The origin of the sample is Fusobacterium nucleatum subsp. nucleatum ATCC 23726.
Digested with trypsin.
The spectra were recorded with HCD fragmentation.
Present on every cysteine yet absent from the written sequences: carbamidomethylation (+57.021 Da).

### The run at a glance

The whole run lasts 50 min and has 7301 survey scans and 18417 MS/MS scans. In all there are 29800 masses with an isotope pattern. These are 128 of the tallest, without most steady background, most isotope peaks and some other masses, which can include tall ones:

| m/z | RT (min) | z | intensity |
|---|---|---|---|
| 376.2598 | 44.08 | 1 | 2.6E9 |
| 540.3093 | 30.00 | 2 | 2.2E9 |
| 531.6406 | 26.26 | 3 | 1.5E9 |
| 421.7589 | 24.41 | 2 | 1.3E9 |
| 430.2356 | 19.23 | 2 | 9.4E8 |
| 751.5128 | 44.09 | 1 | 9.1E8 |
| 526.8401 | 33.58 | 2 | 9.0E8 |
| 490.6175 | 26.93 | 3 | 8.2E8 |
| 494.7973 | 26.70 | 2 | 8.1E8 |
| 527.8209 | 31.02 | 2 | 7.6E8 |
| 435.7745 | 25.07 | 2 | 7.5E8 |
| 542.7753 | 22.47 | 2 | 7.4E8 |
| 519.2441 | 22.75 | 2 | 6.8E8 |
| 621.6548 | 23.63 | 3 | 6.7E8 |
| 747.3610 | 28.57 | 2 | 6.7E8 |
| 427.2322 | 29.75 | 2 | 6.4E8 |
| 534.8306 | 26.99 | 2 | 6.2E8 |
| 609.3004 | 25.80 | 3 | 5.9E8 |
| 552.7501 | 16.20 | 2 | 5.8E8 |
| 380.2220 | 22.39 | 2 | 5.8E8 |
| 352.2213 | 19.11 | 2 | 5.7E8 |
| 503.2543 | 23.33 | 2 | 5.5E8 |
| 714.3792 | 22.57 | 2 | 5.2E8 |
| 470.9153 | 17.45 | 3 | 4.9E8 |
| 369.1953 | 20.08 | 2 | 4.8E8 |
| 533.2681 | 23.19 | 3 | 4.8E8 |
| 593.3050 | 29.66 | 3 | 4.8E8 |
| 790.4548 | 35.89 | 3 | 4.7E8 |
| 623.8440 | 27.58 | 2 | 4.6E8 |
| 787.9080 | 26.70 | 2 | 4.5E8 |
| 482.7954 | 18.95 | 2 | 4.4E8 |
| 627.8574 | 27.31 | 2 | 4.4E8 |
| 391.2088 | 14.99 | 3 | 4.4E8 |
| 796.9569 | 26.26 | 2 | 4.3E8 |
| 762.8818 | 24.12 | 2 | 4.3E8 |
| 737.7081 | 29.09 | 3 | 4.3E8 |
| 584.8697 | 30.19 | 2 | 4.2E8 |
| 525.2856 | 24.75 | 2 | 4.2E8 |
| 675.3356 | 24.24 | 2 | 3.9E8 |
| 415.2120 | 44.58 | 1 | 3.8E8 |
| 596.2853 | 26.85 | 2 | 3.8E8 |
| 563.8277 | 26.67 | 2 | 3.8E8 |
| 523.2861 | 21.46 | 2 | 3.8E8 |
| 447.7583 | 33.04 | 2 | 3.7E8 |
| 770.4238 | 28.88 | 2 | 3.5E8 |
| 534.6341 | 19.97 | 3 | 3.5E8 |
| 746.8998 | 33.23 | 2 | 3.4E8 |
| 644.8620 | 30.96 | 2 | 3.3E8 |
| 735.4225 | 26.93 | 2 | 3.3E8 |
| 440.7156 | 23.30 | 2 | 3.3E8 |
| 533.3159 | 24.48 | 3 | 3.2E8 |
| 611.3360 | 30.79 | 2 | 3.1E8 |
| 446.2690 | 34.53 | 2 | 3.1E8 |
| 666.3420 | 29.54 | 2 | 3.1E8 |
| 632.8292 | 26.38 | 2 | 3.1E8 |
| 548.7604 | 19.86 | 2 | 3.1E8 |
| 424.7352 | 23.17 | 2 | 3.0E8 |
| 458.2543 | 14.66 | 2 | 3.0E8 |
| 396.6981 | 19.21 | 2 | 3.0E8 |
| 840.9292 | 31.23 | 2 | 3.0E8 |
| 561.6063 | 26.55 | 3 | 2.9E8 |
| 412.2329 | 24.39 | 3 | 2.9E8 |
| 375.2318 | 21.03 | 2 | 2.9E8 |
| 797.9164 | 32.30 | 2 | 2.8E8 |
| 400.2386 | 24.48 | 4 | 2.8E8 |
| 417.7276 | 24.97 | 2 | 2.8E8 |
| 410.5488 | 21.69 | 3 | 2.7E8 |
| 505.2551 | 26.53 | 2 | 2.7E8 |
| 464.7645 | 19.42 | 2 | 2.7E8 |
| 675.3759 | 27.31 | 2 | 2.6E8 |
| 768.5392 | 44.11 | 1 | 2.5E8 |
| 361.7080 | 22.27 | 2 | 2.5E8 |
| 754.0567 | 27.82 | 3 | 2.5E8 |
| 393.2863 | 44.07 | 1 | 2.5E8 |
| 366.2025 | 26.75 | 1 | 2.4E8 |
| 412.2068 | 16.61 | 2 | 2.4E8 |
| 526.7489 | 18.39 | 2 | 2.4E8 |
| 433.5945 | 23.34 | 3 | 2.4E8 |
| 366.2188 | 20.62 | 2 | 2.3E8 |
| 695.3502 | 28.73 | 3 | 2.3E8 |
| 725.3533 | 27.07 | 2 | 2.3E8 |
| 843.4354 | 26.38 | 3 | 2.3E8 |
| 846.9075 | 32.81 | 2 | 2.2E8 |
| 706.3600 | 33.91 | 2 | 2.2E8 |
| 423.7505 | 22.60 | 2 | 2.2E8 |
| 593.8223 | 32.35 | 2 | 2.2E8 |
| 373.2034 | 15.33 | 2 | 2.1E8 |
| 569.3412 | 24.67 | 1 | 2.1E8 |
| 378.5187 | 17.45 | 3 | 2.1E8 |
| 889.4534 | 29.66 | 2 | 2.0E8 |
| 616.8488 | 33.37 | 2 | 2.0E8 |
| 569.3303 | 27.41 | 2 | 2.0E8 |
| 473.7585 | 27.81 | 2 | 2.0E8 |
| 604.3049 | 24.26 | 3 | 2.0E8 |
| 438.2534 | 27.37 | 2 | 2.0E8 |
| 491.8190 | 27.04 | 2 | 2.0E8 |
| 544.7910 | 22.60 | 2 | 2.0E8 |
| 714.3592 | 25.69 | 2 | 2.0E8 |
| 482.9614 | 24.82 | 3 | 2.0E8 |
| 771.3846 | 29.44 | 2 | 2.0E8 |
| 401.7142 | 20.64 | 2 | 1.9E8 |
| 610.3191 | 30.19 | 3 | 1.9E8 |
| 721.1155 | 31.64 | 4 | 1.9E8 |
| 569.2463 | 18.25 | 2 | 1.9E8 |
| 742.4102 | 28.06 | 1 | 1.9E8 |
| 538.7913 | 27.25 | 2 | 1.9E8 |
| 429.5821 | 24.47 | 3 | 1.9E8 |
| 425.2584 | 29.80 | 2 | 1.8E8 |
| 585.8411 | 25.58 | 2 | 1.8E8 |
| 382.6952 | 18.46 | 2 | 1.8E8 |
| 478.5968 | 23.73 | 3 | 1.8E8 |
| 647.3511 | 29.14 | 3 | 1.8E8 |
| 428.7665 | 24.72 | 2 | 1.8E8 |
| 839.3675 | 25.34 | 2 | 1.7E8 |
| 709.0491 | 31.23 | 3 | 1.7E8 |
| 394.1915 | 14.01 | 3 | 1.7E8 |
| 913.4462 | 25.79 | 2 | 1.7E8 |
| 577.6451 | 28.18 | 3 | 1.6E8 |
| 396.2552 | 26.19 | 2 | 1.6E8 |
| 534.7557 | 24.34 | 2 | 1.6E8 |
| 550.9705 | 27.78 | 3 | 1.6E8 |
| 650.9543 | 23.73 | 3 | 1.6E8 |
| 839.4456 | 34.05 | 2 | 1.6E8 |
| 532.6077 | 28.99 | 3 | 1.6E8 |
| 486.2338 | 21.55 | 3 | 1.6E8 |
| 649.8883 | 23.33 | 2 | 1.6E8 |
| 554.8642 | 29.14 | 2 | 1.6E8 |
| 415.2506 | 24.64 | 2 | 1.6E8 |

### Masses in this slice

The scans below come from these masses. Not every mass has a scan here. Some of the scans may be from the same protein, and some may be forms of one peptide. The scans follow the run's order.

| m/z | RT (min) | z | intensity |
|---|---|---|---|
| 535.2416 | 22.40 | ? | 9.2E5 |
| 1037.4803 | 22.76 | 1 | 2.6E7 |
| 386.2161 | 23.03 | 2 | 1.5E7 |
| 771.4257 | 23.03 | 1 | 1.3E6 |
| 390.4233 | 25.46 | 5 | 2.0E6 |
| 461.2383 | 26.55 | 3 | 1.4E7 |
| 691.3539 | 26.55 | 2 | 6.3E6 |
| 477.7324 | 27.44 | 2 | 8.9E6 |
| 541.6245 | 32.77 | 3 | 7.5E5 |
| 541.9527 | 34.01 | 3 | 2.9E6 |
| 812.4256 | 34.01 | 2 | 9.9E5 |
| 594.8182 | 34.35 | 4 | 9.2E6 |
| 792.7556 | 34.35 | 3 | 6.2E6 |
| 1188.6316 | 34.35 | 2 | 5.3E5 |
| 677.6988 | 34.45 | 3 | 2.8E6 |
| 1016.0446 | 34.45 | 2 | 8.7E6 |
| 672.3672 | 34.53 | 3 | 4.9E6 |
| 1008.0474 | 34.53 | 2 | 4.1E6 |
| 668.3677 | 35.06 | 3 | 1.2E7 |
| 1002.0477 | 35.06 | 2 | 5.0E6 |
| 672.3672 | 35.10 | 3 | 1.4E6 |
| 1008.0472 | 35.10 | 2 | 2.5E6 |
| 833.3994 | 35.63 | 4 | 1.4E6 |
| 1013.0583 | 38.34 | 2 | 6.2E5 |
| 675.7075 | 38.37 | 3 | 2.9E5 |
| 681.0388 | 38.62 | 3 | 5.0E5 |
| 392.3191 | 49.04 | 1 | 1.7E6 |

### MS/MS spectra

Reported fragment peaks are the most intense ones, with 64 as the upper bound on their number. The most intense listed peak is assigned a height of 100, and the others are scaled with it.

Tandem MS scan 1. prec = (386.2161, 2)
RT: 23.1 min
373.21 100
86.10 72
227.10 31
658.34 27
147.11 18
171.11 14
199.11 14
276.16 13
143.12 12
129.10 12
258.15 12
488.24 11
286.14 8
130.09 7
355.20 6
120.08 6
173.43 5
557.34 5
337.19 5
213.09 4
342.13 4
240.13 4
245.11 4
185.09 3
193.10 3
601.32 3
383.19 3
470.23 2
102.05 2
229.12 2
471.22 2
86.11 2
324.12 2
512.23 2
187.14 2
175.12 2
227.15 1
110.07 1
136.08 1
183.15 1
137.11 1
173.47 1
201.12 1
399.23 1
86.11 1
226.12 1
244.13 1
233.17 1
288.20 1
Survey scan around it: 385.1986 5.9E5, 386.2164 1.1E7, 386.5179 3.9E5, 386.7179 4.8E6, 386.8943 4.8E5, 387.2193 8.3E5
Peptide call: LGLDPEK (very likely, 95%)
From: ABC transporter, solute-binding protein (HMPREF0397_0709, D5RBX4)
Annotation:
373.21  y3
86.10  imm(L/I)
227.10  int PE
658.34  y6
147.11  y1
171.11  b2
199.11  int PE-28
276.16  y2
143.12  a2
129.10  y1-18
258.15  y2-18
488.24  y4
286.14  int GLD
130.09  y1-17
355.20  y3-18
213.09  int DP
342.13  int DPE
185.09  int DP-28
601.32  y5
383.19  int GLDP
470.23  y4-18
102.05  imm(E)
229.12  int LD
471.22  y4-17
201.12  int LD-28
399.23  b4

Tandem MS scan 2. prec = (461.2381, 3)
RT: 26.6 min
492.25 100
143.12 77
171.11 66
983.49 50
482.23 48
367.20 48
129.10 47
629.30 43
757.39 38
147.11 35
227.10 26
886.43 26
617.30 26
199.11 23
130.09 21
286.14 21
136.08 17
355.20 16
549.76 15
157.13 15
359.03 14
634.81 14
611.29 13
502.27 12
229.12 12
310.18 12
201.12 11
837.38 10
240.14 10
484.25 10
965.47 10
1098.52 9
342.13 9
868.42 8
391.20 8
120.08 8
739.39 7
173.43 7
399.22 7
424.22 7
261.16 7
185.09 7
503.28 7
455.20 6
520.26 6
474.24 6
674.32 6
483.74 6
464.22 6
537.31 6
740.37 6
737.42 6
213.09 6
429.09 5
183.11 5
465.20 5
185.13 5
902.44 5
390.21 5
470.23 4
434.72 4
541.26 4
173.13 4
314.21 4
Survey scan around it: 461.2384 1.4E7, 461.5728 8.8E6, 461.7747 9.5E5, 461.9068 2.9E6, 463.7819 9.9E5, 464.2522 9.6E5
Relative to scan 1, this peptide measures about 610.27 Da heavier. Recurring here: that scan's b2, b4 and y1. Shifted by that mass: that scan's y2 to 886.43 (y7 here), y3 to 983.49 (y8 here), y4 to 1098.52 (y9 here).
Peptide call: LGLDPEKFN[Deamidated]GYK (near certain, 99%)
From: ABC transporter, solute-binding protein (HMPREF0397_0709, D5RBX4)
Annotation:
492.25  y8^2
143.12  a2
171.11  b2
983.49  y8
482.23  y4
367.20  y3
129.10  y1-18
629.30  y5
757.39  y6
147.11  y1
227.10  int PE
886.43  y7
617.30  int PEKFN[Deamidated]
199.11  int PE-28
130.09  y1-17
286.14  int GLD
136.08  imm(Y)
355.20  int PEK
549.76  y9^2
634.81  y11^2
502.27  int PEKF
229.12  int LD
310.18  y2
201.12  int LD-28
965.47  y8-18
1098.52  y9
342.13  int DPE
868.42  y7-18
391.20  int KFN[Deamidated]
120.08  imm(F)
399.22  b4
185.09  int DP-28
674.32  int PEKFN[Deamidated]G
740.37  y6-17
213.09  int DP
465.20  y4-17
470.23  int DPEK
434.72  y7-18^2

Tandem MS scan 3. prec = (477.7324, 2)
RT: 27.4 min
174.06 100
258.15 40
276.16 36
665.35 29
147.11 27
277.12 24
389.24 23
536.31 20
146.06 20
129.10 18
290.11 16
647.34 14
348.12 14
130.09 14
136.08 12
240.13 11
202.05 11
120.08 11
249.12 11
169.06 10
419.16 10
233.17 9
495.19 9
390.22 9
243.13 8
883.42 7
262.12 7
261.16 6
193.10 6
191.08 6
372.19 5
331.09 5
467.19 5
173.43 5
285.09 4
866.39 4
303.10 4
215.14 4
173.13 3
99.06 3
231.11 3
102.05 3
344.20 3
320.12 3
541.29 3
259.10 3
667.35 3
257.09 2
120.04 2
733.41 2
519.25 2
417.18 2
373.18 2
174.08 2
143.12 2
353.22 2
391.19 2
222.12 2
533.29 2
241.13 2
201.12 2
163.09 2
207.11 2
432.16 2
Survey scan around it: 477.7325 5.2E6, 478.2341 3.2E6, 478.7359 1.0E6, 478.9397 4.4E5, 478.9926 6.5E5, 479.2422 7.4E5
Peptide call: AW[Dioxidation]EFIEK (very likely, 90%)
From: ABC transporter, solute-binding protein (HMPREF0397_0709, D5RBX4)
Annotation:
258.15  y2-18
276.16  y2
665.35  y5
147.11  y1
277.12  int EF
389.24  y3
536.31  y4
129.10  y1-18
290.11  b2
647.34  y5-18
348.12  int W[Dioxidation]E
130.09  y1-17
120.08  imm(F)
249.12  int EF-28
419.16  b3
233.17  int FI-28
495.19  int W[Dioxidation]EF
243.13  int IE
883.42  y6
262.12  a2
261.16  int FI
866.39  y6-17
215.14  int IE-28
102.05  imm(E)
320.12  int W[Dioxidation]E-28
519.25  int EFIE

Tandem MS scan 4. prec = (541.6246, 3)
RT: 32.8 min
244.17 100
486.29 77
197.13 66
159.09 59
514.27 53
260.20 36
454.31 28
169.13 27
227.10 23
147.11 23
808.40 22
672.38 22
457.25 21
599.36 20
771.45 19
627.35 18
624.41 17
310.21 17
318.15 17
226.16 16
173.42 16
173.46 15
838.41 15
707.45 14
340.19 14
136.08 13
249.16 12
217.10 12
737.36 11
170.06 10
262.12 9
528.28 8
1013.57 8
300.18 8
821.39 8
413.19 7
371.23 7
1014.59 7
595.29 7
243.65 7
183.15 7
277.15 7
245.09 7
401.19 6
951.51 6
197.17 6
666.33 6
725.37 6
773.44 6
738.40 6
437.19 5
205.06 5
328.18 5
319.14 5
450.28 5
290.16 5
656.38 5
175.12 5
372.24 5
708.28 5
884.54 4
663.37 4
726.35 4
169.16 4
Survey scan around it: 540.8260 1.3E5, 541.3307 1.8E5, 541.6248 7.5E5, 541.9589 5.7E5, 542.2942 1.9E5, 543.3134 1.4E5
Peptide call: FNGYKDLLWPELK (near certain, 99%)
From: ABC transporter, solute-binding protein (HMPREF0397_0709, D5RBX4)
Annotation:
486.29  y4
159.09  imm(W)
260.20  y2
147.11  y1
672.38  y5
838.41  b7
340.19  int PEL
136.08  imm(Y)
262.12  b2
528.28  int DLLW
1013.57  y8
821.39  b7-17
371.23  y3-18
243.65  y4^2
245.09  b2-17
951.51  b8
738.40  y12^2
328.18  y5-17^2
319.14  b3

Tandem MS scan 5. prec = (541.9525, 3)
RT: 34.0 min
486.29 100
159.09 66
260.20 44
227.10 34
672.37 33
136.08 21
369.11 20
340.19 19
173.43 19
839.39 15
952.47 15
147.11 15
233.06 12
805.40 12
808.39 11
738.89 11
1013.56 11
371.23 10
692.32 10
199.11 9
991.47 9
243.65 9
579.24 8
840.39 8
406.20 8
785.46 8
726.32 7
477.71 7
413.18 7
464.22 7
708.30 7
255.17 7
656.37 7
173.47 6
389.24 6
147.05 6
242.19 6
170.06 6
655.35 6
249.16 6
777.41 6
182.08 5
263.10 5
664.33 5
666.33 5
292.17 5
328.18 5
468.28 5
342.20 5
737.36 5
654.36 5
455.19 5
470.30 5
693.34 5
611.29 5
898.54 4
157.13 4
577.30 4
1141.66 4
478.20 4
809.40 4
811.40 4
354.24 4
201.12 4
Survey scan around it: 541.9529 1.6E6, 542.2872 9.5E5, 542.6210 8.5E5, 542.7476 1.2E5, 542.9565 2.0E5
Compared with scan 4, the neutral mass is about 0.98 Da heavier. Shared peaks include scan 4's y1, y2, y4, y4^2, y5 and y8. Moved by the same mass, divided by the ion's charge: that scan's b2 to 263.10, b7 to 839.39, b8 to 952.47, y12^2 to 738.89.
Peptide call: FN[Deamidated]GYKDLLWPELK (near certain, 99%)
From: ABC transporter, solute-binding protein (HMPREF0397_0709, D5RBX4)
Annotation:
486.29  y4
159.09  imm(W)
260.20  y2
227.10  int PE
672.37  y5
136.08  imm(Y)
340.19  int PEL
839.39  b7
952.47  b8
147.11  y1
738.89  y12^2
1013.56  y8
371.23  y3-18
199.11  int PE-28
243.65  y4^2
785.46  y6
726.32  b6
413.18  int WPE
464.22  int N[Deamidated]GYK
708.30  b6-18
389.24  y3
242.19  y2-18
655.35  y5-17
263.10  b2
292.17  int YK
328.18  y5-17^2
468.28  y4-18
342.20  int DLL
654.36  y5-18
470.30  int KDLL
611.29  b5
898.54  y7
1141.66  y9
811.40  a7

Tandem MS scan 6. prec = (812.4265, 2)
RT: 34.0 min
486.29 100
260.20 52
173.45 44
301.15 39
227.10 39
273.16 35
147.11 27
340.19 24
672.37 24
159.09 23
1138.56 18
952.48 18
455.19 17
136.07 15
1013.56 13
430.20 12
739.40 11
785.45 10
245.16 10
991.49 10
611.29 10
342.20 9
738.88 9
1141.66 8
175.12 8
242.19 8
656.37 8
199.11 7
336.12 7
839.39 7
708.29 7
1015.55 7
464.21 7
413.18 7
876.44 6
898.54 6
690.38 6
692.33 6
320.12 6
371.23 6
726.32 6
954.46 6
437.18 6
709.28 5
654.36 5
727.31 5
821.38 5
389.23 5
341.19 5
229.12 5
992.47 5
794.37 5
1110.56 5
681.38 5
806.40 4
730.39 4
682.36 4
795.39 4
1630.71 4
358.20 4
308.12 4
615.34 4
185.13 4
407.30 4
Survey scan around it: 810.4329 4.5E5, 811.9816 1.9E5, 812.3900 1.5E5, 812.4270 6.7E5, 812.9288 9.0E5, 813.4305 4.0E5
The same neutral mass as scan 5, in a different charge state and at about the same time. Recurring here: scan 5's y3, y4, y5, y6, y7, y8, y9 and y12^2.
Peptide call: FN[Deamidated]GYKDLLWPELK (near certain, 99%)
From: ABC transporter, solute-binding protein (HMPREF0397_0709, D5RBX4)
Annotation:
486.29  y4
260.20  y2
227.10  int PE
147.11  y1
340.19  int PEL
672.37  y5
159.09  imm(W)
1138.56  b9
952.48  b8
136.07  imm(Y)
1013.56  y8
785.45  y6
611.29  b5
342.20  int DLL
738.88  y12^2
1141.66  y9
242.19  y2-18
199.11  int PE-28
336.12  int N[Deamidated]GY
839.39  b7
708.29  b6-18
464.21  int N[Deamidated]GYK
413.18  int WPE
898.54  y7
320.12  b3
371.23  y3-18
726.32  b6
709.28  b6-17
654.36  y5-18
821.38  b7-18
389.23  y3
229.12  int DL
1110.56  a9
681.38  y11^2

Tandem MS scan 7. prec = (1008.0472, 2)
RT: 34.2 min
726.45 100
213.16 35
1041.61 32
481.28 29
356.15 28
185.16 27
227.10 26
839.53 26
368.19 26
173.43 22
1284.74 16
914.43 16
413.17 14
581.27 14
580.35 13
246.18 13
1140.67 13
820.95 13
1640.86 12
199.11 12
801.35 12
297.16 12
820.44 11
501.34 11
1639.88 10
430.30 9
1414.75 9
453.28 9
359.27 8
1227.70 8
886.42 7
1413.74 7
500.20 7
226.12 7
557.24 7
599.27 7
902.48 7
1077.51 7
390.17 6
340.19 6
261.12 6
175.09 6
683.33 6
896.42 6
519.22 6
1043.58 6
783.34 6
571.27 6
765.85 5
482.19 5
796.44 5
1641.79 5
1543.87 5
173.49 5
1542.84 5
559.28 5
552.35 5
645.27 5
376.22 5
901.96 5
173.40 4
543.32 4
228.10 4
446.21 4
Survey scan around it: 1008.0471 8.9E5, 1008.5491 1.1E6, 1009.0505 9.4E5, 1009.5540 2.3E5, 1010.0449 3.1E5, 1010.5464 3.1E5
Peptide call: LVYPEEGSVW[Oxidation]LPGAAAIVK (very likely, 90%)
From: ABC transporter, solute-binding protein (HMPREF0397_0709, D5RBX4)
Annotation:
726.45  y8
213.16  b2
1041.61  y10
481.28  int PGAAAI
356.15  int PEE
185.16  a2
227.10  int PE
839.53  y9
368.19  int PGAAA
1284.74  y13
413.17  int PEEG
246.18  y2
1140.67  y11
820.95  y16^2+i
199.11  int PE-28
297.16  int PGAA
820.44  y16^2
501.34  y5
1639.88  y16
430.30  y4
359.27  y3
1227.70  y12
500.20  int PEEGS
226.12  int PGA
599.27  int PEEGSV
390.17  int YPE
261.12  int YP
1542.84  y15
376.22  b3
901.96  y17^2

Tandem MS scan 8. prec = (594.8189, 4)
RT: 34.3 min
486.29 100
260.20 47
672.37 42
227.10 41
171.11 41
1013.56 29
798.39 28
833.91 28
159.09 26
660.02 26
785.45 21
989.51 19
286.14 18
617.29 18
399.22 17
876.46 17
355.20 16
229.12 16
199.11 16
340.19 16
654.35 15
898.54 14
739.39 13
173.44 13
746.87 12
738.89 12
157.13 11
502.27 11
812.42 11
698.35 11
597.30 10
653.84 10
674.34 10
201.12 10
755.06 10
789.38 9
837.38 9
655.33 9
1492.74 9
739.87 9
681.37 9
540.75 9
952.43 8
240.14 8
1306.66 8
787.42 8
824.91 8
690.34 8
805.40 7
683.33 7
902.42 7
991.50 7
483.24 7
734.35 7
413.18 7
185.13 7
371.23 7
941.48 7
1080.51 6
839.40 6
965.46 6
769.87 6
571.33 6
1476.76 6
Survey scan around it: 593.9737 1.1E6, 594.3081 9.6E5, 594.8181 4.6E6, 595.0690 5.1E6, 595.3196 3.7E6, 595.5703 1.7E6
Relative to scan 6, the neutral mass is about 752.41 Da heavier. The peaks in common include scan 6's y2, y4, y5, y6, y7, y8, y11^2 and y12^2.
Peptide call: LGLDPEKFN[Deamidated]GYKDLLWPELK (near certain, 99%)
From: ABC transporter, solute-binding protein (HMPREF0397_0709, D5RBX4)
Annotation:
486.29  y4
260.20  y2
672.37  y5
227.10  int PE
171.11  b2
1013.56  y8
159.09  imm(W)
660.02  y16^3
785.45  y6
989.51  y16^2
286.14  int GLD
617.29  int PEKFN[Deamidated]
399.22  b4
876.46  y14^2
355.20  int PEK
229.12  int LD
199.11  int PE-28
340.19  int PEL
898.54  y7
739.39  y12^2+i
738.89  y12^2
502.27  int PEKF
812.42  y13^2
698.35  y17^3
201.12  int LD-28
755.06  y19^3
655.33  y5-17
739.87  b13^2
681.37  y11^2
413.18  int WPE
371.23  y3-18
571.33  y9^2
1476.76  y12

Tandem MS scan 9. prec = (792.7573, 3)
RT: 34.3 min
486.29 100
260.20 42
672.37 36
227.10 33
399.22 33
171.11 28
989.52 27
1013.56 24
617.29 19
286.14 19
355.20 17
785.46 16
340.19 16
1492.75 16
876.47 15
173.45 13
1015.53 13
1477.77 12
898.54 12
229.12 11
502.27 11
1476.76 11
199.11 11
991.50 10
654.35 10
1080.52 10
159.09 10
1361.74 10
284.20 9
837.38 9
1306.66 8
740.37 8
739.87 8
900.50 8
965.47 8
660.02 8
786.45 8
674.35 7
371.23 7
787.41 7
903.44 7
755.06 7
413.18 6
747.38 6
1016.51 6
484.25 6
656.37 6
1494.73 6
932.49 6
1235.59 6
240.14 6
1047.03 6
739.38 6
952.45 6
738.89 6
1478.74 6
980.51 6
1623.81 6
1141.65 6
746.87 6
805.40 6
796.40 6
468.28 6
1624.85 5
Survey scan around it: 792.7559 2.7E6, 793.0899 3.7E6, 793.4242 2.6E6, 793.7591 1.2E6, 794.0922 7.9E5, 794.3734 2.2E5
Same neutral mass as scan 8, in a different charge state and at about the same time. Shared peaks include that scan's y6, y7, y8, y12, y12^2, y14^2, y16^2 and y19^3.
Peptide call: LGLDPEKFN[Deamidated]GYKDLLWPELK (near certain, 99%)
From: ABC transporter, solute-binding protein (HMPREF0397_0709, D5RBX4)
Annotation:
486.29  y4
260.20  y2
672.37  y5
227.10  int PE
399.22  b4
171.11  b2
989.52  y16^2
1013.56  y8
617.29  int PEKFN[Deamidated]
286.14  int GLD
355.20  int PEK
785.46  y6
340.19  int PEL
876.47  y14^2
1015.53  b9
1477.77  y12+i
898.54  y7
229.12  int LD
502.27  int PEKF
1476.76  y12
199.11  int PE-28
654.35  y5-18
159.09  imm(W)
1361.74  y11
284.20  b3
740.37  b13^2+i
739.87  b13^2
900.50  b8
371.23  y3-18
787.41  b14-18^2
755.06  y19^3
413.18  int WPE
932.49  y15-17^2
1235.59  b11
1047.03  y17^2
738.89  y12^2
1478.74  b13
980.51  y16-18^2
1623.81  y13
1141.65  y9
796.40  b14^2
468.28  y4-18

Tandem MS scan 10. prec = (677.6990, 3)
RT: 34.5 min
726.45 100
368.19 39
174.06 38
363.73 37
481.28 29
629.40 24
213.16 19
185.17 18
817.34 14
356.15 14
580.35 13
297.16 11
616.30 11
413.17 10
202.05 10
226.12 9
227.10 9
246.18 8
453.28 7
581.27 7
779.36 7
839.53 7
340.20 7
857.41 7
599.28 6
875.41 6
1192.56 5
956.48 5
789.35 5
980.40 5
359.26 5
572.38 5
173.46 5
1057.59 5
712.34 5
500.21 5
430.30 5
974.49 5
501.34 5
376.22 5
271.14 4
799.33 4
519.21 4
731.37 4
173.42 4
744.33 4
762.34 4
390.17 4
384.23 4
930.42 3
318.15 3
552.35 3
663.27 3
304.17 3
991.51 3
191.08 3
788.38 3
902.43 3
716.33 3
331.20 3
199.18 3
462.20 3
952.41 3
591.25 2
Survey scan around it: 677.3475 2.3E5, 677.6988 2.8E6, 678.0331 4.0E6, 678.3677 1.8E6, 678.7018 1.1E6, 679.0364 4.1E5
Relative to scan 7, this peptide measures about 16.00 Da heavier. Shared peaks include scan 7's b2, b3, y2, y3, y4, y5, y8 and y9. Shifted by that mass: scan 7's y10 to 1057.59.
Peptide call: LVYPEEGSVW[Dioxidation]LPGAAAIVK (very likely, 90%)
From: ABC transporter, solute-binding protein (HMPREF0397_0709, D5RBX4)
Annotation:
726.45  y8
368.19  int PGAAA
363.73  y8^2
481.28  int PGAAAI
629.40  y7
213.16  b2
185.17  a2
356.15  int PEE
297.16  int PGAA
413.17  int PEEG
226.12  int PGA
227.10  int PE
246.18  y2
839.53  y9
857.41  b8-18
875.41  b8
1192.56  b10
956.48  b9-18
359.26  y3
572.38  y6
1057.59  y10
430.30  y4
974.49  b9
501.34  y5
376.22  b3
271.14  int GAAA
731.37  b6
390.17  int YPE
318.15  int VW[Dioxidation]
788.38  b7
462.20  int GSVW[Dioxidation]

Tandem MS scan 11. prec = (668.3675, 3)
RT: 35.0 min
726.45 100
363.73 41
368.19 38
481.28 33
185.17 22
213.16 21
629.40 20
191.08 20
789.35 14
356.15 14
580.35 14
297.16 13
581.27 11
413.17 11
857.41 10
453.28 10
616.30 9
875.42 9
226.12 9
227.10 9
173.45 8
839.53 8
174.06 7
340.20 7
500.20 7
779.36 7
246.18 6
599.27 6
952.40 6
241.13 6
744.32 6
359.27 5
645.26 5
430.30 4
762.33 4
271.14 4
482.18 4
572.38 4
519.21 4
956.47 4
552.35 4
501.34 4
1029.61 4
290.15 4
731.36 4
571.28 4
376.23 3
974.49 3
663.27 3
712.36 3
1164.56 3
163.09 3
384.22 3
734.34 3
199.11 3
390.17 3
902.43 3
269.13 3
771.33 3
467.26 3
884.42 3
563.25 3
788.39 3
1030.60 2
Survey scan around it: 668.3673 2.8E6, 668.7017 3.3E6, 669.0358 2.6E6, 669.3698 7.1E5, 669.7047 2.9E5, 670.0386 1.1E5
Against scan 7, the neutral mass is about 12.00 Da lighter. Shared peaks include that scan's b2, b3, y2, y3, y4, y5, y8 and y9. Shifted by that mass: scan 7's y10 to 1029.61.
Peptide call: LVYPEEGSVW[Trp->Kynurenin]LPGAAAIVK (very likely, 90%)
From: ABC transporter, solute-binding protein (HMPREF0397_0709, D5RBX4)
Annotation:
726.45  y8
363.73  y8^2
368.19  int PGAAA
481.28  int PGAAAI
185.17  a2
213.16  b2
629.40  y7
356.15  int PEE
297.16  int PGAA
413.17  int PEEG
857.41  b8-18
875.42  b8
226.12  int PGA
227.10  int PE
839.53  y9
500.20  int PEEGS
246.18  y2
599.27  int PEEGSV
359.27  y3
430.30  y4
271.14  int GAAA
572.38  y6
519.21  int YPEE
956.47  b9-18
501.34  y5
1029.61  y10
290.15  int VW[Trp->Kynurenin]
731.36  b6
376.23  b3
974.49  b9
1164.56  b10
199.11  int PE-28
390.17  int YPE
788.39  b7

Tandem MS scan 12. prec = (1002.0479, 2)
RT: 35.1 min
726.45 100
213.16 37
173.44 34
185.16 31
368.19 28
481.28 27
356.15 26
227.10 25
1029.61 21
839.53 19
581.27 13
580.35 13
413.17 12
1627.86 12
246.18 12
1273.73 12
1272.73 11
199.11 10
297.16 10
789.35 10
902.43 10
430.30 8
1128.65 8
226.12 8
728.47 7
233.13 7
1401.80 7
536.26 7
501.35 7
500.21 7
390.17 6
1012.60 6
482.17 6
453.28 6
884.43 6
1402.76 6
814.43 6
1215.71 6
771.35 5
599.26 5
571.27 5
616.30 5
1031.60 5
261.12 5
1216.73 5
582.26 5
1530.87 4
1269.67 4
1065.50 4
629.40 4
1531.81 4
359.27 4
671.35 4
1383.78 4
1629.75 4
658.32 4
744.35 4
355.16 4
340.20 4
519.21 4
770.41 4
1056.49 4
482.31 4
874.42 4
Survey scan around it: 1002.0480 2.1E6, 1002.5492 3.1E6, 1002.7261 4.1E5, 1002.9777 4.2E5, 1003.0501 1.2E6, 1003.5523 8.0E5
The same neutral mass as scan 11, at another charge and at about the same time. Recurring here: that scan's y2, y3, y4, y5, y7, y8, y9 and y10.
Peptide call: LVYPEEGSVW[Trp->Kynurenin]LPGAAAIVK (very likely, 90%)
From: ABC transporter, solute-binding protein (HMPREF0397_0709, D5RBX4)
Annotation:
726.45  y8
213.16  b2
185.16  a2
368.19  int PGAAA
481.28  int PGAAAI
356.15  int PEE
227.10  int PE
1029.61  y10
839.53  y9
413.17  int PEEG
1627.86  y16
246.18  y2
1273.73  y13+i
1272.73  y13
199.11  int PE-28
297.16  int PGAA
430.30  y4
226.12  int PGA
233.13  int YP-28
501.35  y5
390.17  int YPE
1012.60  y10-17
814.43  y16^2
1215.71  y12
599.26  int PEEGSV
261.12  int YP
629.40  y7
359.27  y3
1383.78  y14-18
519.21  int YPEE

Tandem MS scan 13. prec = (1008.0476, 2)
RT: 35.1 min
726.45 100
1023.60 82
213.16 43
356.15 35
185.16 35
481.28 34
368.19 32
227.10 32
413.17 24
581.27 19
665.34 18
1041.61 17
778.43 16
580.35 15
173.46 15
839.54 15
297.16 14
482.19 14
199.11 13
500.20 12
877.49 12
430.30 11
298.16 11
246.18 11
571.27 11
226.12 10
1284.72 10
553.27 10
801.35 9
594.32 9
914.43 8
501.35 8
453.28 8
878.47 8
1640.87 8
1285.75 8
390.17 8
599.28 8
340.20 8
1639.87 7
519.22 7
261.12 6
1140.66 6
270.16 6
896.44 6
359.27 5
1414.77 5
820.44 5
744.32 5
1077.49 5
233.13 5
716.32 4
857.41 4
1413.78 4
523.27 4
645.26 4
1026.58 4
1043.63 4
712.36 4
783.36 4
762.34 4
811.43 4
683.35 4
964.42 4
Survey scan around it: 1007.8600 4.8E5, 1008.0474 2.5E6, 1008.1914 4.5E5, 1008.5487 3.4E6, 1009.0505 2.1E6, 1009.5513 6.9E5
Same precursor as scan 7. The peaks in common include that scan's y5, y8, y9, y10, y11, y13, y16 and y16^2.
Peptide call: LVYPEEGSVW[Oxidation]LPGAAAIVK (very likely, 90%)
From: ABC transporter, solute-binding protein (HMPREF0397_0709, D5RBX4)
Annotation:
726.45  y8
213.16  b2
356.15  int PEE
185.16  a2
481.28  int PGAAAI
368.19  int PGAAA
413.17  int PEEG
1041.61  y10
839.54  y9
297.16  int PGAA
430.30  y4
246.18  y2
226.12  int PGA
1284.72  y13
501.35  y5
1640.87  y16+i
390.17  int YPE
1639.87  y16
1140.66  y11
359.27  y3
1414.77  y14+i
820.44  y16^2
857.41  b8-18
1413.78  y14
811.43  y16-18^2

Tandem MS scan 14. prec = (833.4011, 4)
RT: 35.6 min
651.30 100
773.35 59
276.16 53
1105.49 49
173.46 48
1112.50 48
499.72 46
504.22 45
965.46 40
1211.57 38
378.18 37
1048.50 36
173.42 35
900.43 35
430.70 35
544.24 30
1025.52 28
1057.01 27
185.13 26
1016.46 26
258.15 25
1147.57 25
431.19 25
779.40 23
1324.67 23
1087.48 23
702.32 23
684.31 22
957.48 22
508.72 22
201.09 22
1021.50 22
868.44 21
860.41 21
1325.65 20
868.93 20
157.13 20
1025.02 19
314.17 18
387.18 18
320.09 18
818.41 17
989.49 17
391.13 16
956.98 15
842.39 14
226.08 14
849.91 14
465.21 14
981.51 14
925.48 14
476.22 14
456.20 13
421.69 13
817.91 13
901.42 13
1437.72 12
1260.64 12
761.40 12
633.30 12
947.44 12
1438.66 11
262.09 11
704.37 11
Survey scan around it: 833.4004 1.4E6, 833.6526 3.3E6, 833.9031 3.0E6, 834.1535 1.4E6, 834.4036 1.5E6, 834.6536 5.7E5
Peptide call: IAM[Oxidation]GDPTASSSAIAELTNMLLVM[Dioxidation]GEKPYDEK (long shot, 25%); or IAM[Oxidation]GDPTASSSAIAELTNM[Dioxidation]LLVMGEKPYDEK (long shot, 15%); or something else (toss-up, 60%)
The fragments leave the site open.
From: ABC transporter, solute-binding protein (HMPREF0397_0709, D5RBX4), if the peptide is right
Annotation (best match):
651.30  y5
773.35  b8
276.16  y2
1105.49  b12
504.22  b5
965.46  y8
1048.50  y18-17^2
900.43  y15^2
1057.01  y18^2
185.13  b2
258.15  y2-18
779.40  y6
1087.48  b12-18
702.32  b7
684.31  b7-18
957.48  y16^2+i
201.09  int AE
1021.50  y17^2
157.13  a2
314.17  int IAE
320.09  int M[Oxidation]GD
956.98  y16^2
849.91  y14^2
476.22  a5
761.40  y6-18
633.30  y5-18
947.44  y8-18

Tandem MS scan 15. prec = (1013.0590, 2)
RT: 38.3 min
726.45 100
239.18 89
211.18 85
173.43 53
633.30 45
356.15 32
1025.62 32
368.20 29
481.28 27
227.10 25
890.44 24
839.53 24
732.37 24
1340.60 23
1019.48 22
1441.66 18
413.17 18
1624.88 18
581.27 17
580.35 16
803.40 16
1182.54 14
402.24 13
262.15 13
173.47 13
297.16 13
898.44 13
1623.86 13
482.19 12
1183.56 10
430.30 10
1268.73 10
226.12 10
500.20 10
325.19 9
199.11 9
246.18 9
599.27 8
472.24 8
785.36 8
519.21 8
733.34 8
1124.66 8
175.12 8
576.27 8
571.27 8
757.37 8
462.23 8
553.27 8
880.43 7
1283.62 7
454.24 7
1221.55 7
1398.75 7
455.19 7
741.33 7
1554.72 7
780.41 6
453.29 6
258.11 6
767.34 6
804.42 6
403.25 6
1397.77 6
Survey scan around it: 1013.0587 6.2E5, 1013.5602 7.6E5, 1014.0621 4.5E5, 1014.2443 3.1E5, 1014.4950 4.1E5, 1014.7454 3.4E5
Relative to scan 10, the neutral mass is about 5.97 Da lighter. Recurring here: scan 10's y2, y4, y8 and y9.
Peptide call: [Delta:H(2)C(2)]-LVYPEEGSVWLPGAAAIVK (very likely, 85%); or something else (long shot, 15%)
From: ABC transporter, solute-binding protein (HMPREF0397_0709, D5RBX4)
Annotation:
726.45  y8
239.18  b2
211.18  a2
1025.62  y10
481.28  b4-18
839.53  y9
1624.88  y16+i
402.24  b3
297.16  int PGAA
1623.86  y16
430.30  y4
1268.73  y13
226.12  int PGA
246.18  y2
599.27  int PEEGSV
757.37  b6
1397.77  y14

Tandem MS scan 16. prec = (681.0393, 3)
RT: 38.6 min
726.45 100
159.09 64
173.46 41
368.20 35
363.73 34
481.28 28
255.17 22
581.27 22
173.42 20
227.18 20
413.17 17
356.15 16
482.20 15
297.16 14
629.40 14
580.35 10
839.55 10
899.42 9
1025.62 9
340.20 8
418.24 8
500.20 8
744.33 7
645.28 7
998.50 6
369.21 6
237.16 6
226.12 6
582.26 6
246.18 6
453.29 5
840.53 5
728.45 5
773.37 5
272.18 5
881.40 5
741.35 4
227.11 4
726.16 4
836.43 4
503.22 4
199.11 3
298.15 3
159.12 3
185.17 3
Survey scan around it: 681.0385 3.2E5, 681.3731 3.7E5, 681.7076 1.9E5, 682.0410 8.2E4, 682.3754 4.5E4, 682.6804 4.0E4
Peptide call: [Acetyl]-LVYPEEGSVWLPGAAAIVK (toss-up, 40%); or something else (toss-up, 60%)
From: ABC transporter, solute-binding protein (HMPREF0397_0709, D5RBX4), if the peptide is right
Annotation:
726.45  y8
159.09  imm(W)
368.20  int PGAAA
363.73  y8^2
481.28  int PGAAAI
255.17  b2
227.18  a2
413.17  int PEEG
356.15  int PEE
297.16  int PGAA
629.40  y7
839.55  y9
899.42  b8-18
1025.62  y10
418.24  b3
500.20  int PEEGS
998.50  b9-18
237.16  b2-18
226.12  int PGA
246.18  y2
773.37  b6

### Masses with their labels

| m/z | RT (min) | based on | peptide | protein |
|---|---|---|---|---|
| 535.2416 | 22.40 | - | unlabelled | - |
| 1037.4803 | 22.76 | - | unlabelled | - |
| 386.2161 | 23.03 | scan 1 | LGLDPEK | ABC transporter, solute-binding protein (D5RBX4) |
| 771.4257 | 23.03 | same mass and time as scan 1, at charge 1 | LGLDPEK | ABC transporter, solute-binding protein (D5RBX4) |
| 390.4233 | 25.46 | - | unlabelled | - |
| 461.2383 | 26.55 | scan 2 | LGLDPEKFN[Deamidated]GYK | ABC transporter, solute-binding protein (D5RBX4) |
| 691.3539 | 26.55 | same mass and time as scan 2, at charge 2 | LGLDPEKFN[Deamidated]GYK | ABC transporter, solute-binding protein (D5RBX4) |
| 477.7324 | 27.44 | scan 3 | AW[Dioxidation]EFIEK | ABC transporter, solute-binding protein (D5RBX4) |
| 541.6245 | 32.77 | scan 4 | FNGYKDLLWPELK | ABC transporter, solute-binding protein (D5RBX4) |
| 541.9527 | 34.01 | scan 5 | FN[Deamidated]GYKDLLWPELK | ABC transporter, solute-binding protein (D5RBX4) |
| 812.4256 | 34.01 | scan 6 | FN[Deamidated]GYKDLLWPELK | ABC transporter, solute-binding protein (D5RBX4) |
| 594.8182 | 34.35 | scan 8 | LGLDPEKFN[Deamidated]GYKDLLWPELK | ABC transporter, solute-binding protein (D5RBX4) |
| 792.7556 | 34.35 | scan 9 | LGLDPEKFN[Deamidated]GYKDLLWPELK | ABC transporter, solute-binding protein (D5RBX4) |
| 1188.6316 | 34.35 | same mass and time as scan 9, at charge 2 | LGLDPEKFN[Deamidated]GYKDLLWPELK | ABC transporter, solute-binding protein (D5RBX4) |
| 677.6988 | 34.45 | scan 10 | LVYPEEGSVW[Dioxidation]LPGAAAIVK | ABC transporter, solute-binding protein (D5RBX4) |
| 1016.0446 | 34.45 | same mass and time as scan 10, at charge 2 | LVYPEEGSVW[Dioxidation]LPGAAAIVK | ABC transporter, solute-binding protein (D5RBX4) |
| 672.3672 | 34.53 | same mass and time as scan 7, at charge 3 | LVYPEEGSVW[Oxidation]LPGAAAIVK | ABC transporter, solute-binding protein (D5RBX4) |
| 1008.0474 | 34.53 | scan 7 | LVYPEEGSVW[Oxidation]LPGAAAIVK | ABC transporter, solute-binding protein (D5RBX4) |
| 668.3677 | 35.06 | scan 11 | LVYPEEGSVW[Trp->Kynurenin]LPGAAAIVK | ABC transporter, solute-binding protein (D5RBX4) |
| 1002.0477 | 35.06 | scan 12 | LVYPEEGSVW[Trp->Kynurenin]LPGAAAIVK | ABC transporter, solute-binding protein (D5RBX4) |
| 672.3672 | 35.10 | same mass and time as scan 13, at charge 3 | LVYPEEGSVW[Oxidation]LPGAAAIVK | ABC transporter, solute-binding protein (D5RBX4) |
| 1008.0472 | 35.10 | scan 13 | LVYPEEGSVW[Oxidation]LPGAAAIVK | ABC transporter, solute-binding protein (D5RBX4) |
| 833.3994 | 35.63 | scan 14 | IAM[Oxidation]GDPTASSSAIAELTNMLLVM[Dioxidation]GEKPYDEK (only a guess) | ABC transporter, solute-binding protein (D5RBX4), if the peptide is right |
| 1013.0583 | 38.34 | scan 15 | [Delta:H(2)C(2)]-LVYPEEGSVWLPGAAAIVK | ABC transporter, solute-binding protein (D5RBX4) |
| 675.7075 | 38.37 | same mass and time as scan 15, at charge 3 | [Delta:H(2)C(2)]-LVYPEEGSVWLPGAAAIVK | ABC transporter, solute-binding protein (D5RBX4) |
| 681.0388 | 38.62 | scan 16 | [Acetyl]-LVYPEEGSVWLPGAAAIVK (only a guess) | ABC transporter, solute-binding protein (D5RBX4), if the peptide is right |
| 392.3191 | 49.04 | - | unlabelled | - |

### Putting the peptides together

- Scans 1, 2, 3, 4, 5, 6, 7, 8, 9, 10, 11, 12, 13 and 15: 6 peptides of ABC transporter, solute-binding protein (HMPREF0397_0709, D5RBX4). These scans cover residues 151-170, 204-210 and 258-276 of its 352 residues. Scans 14 and 16 may belong here too.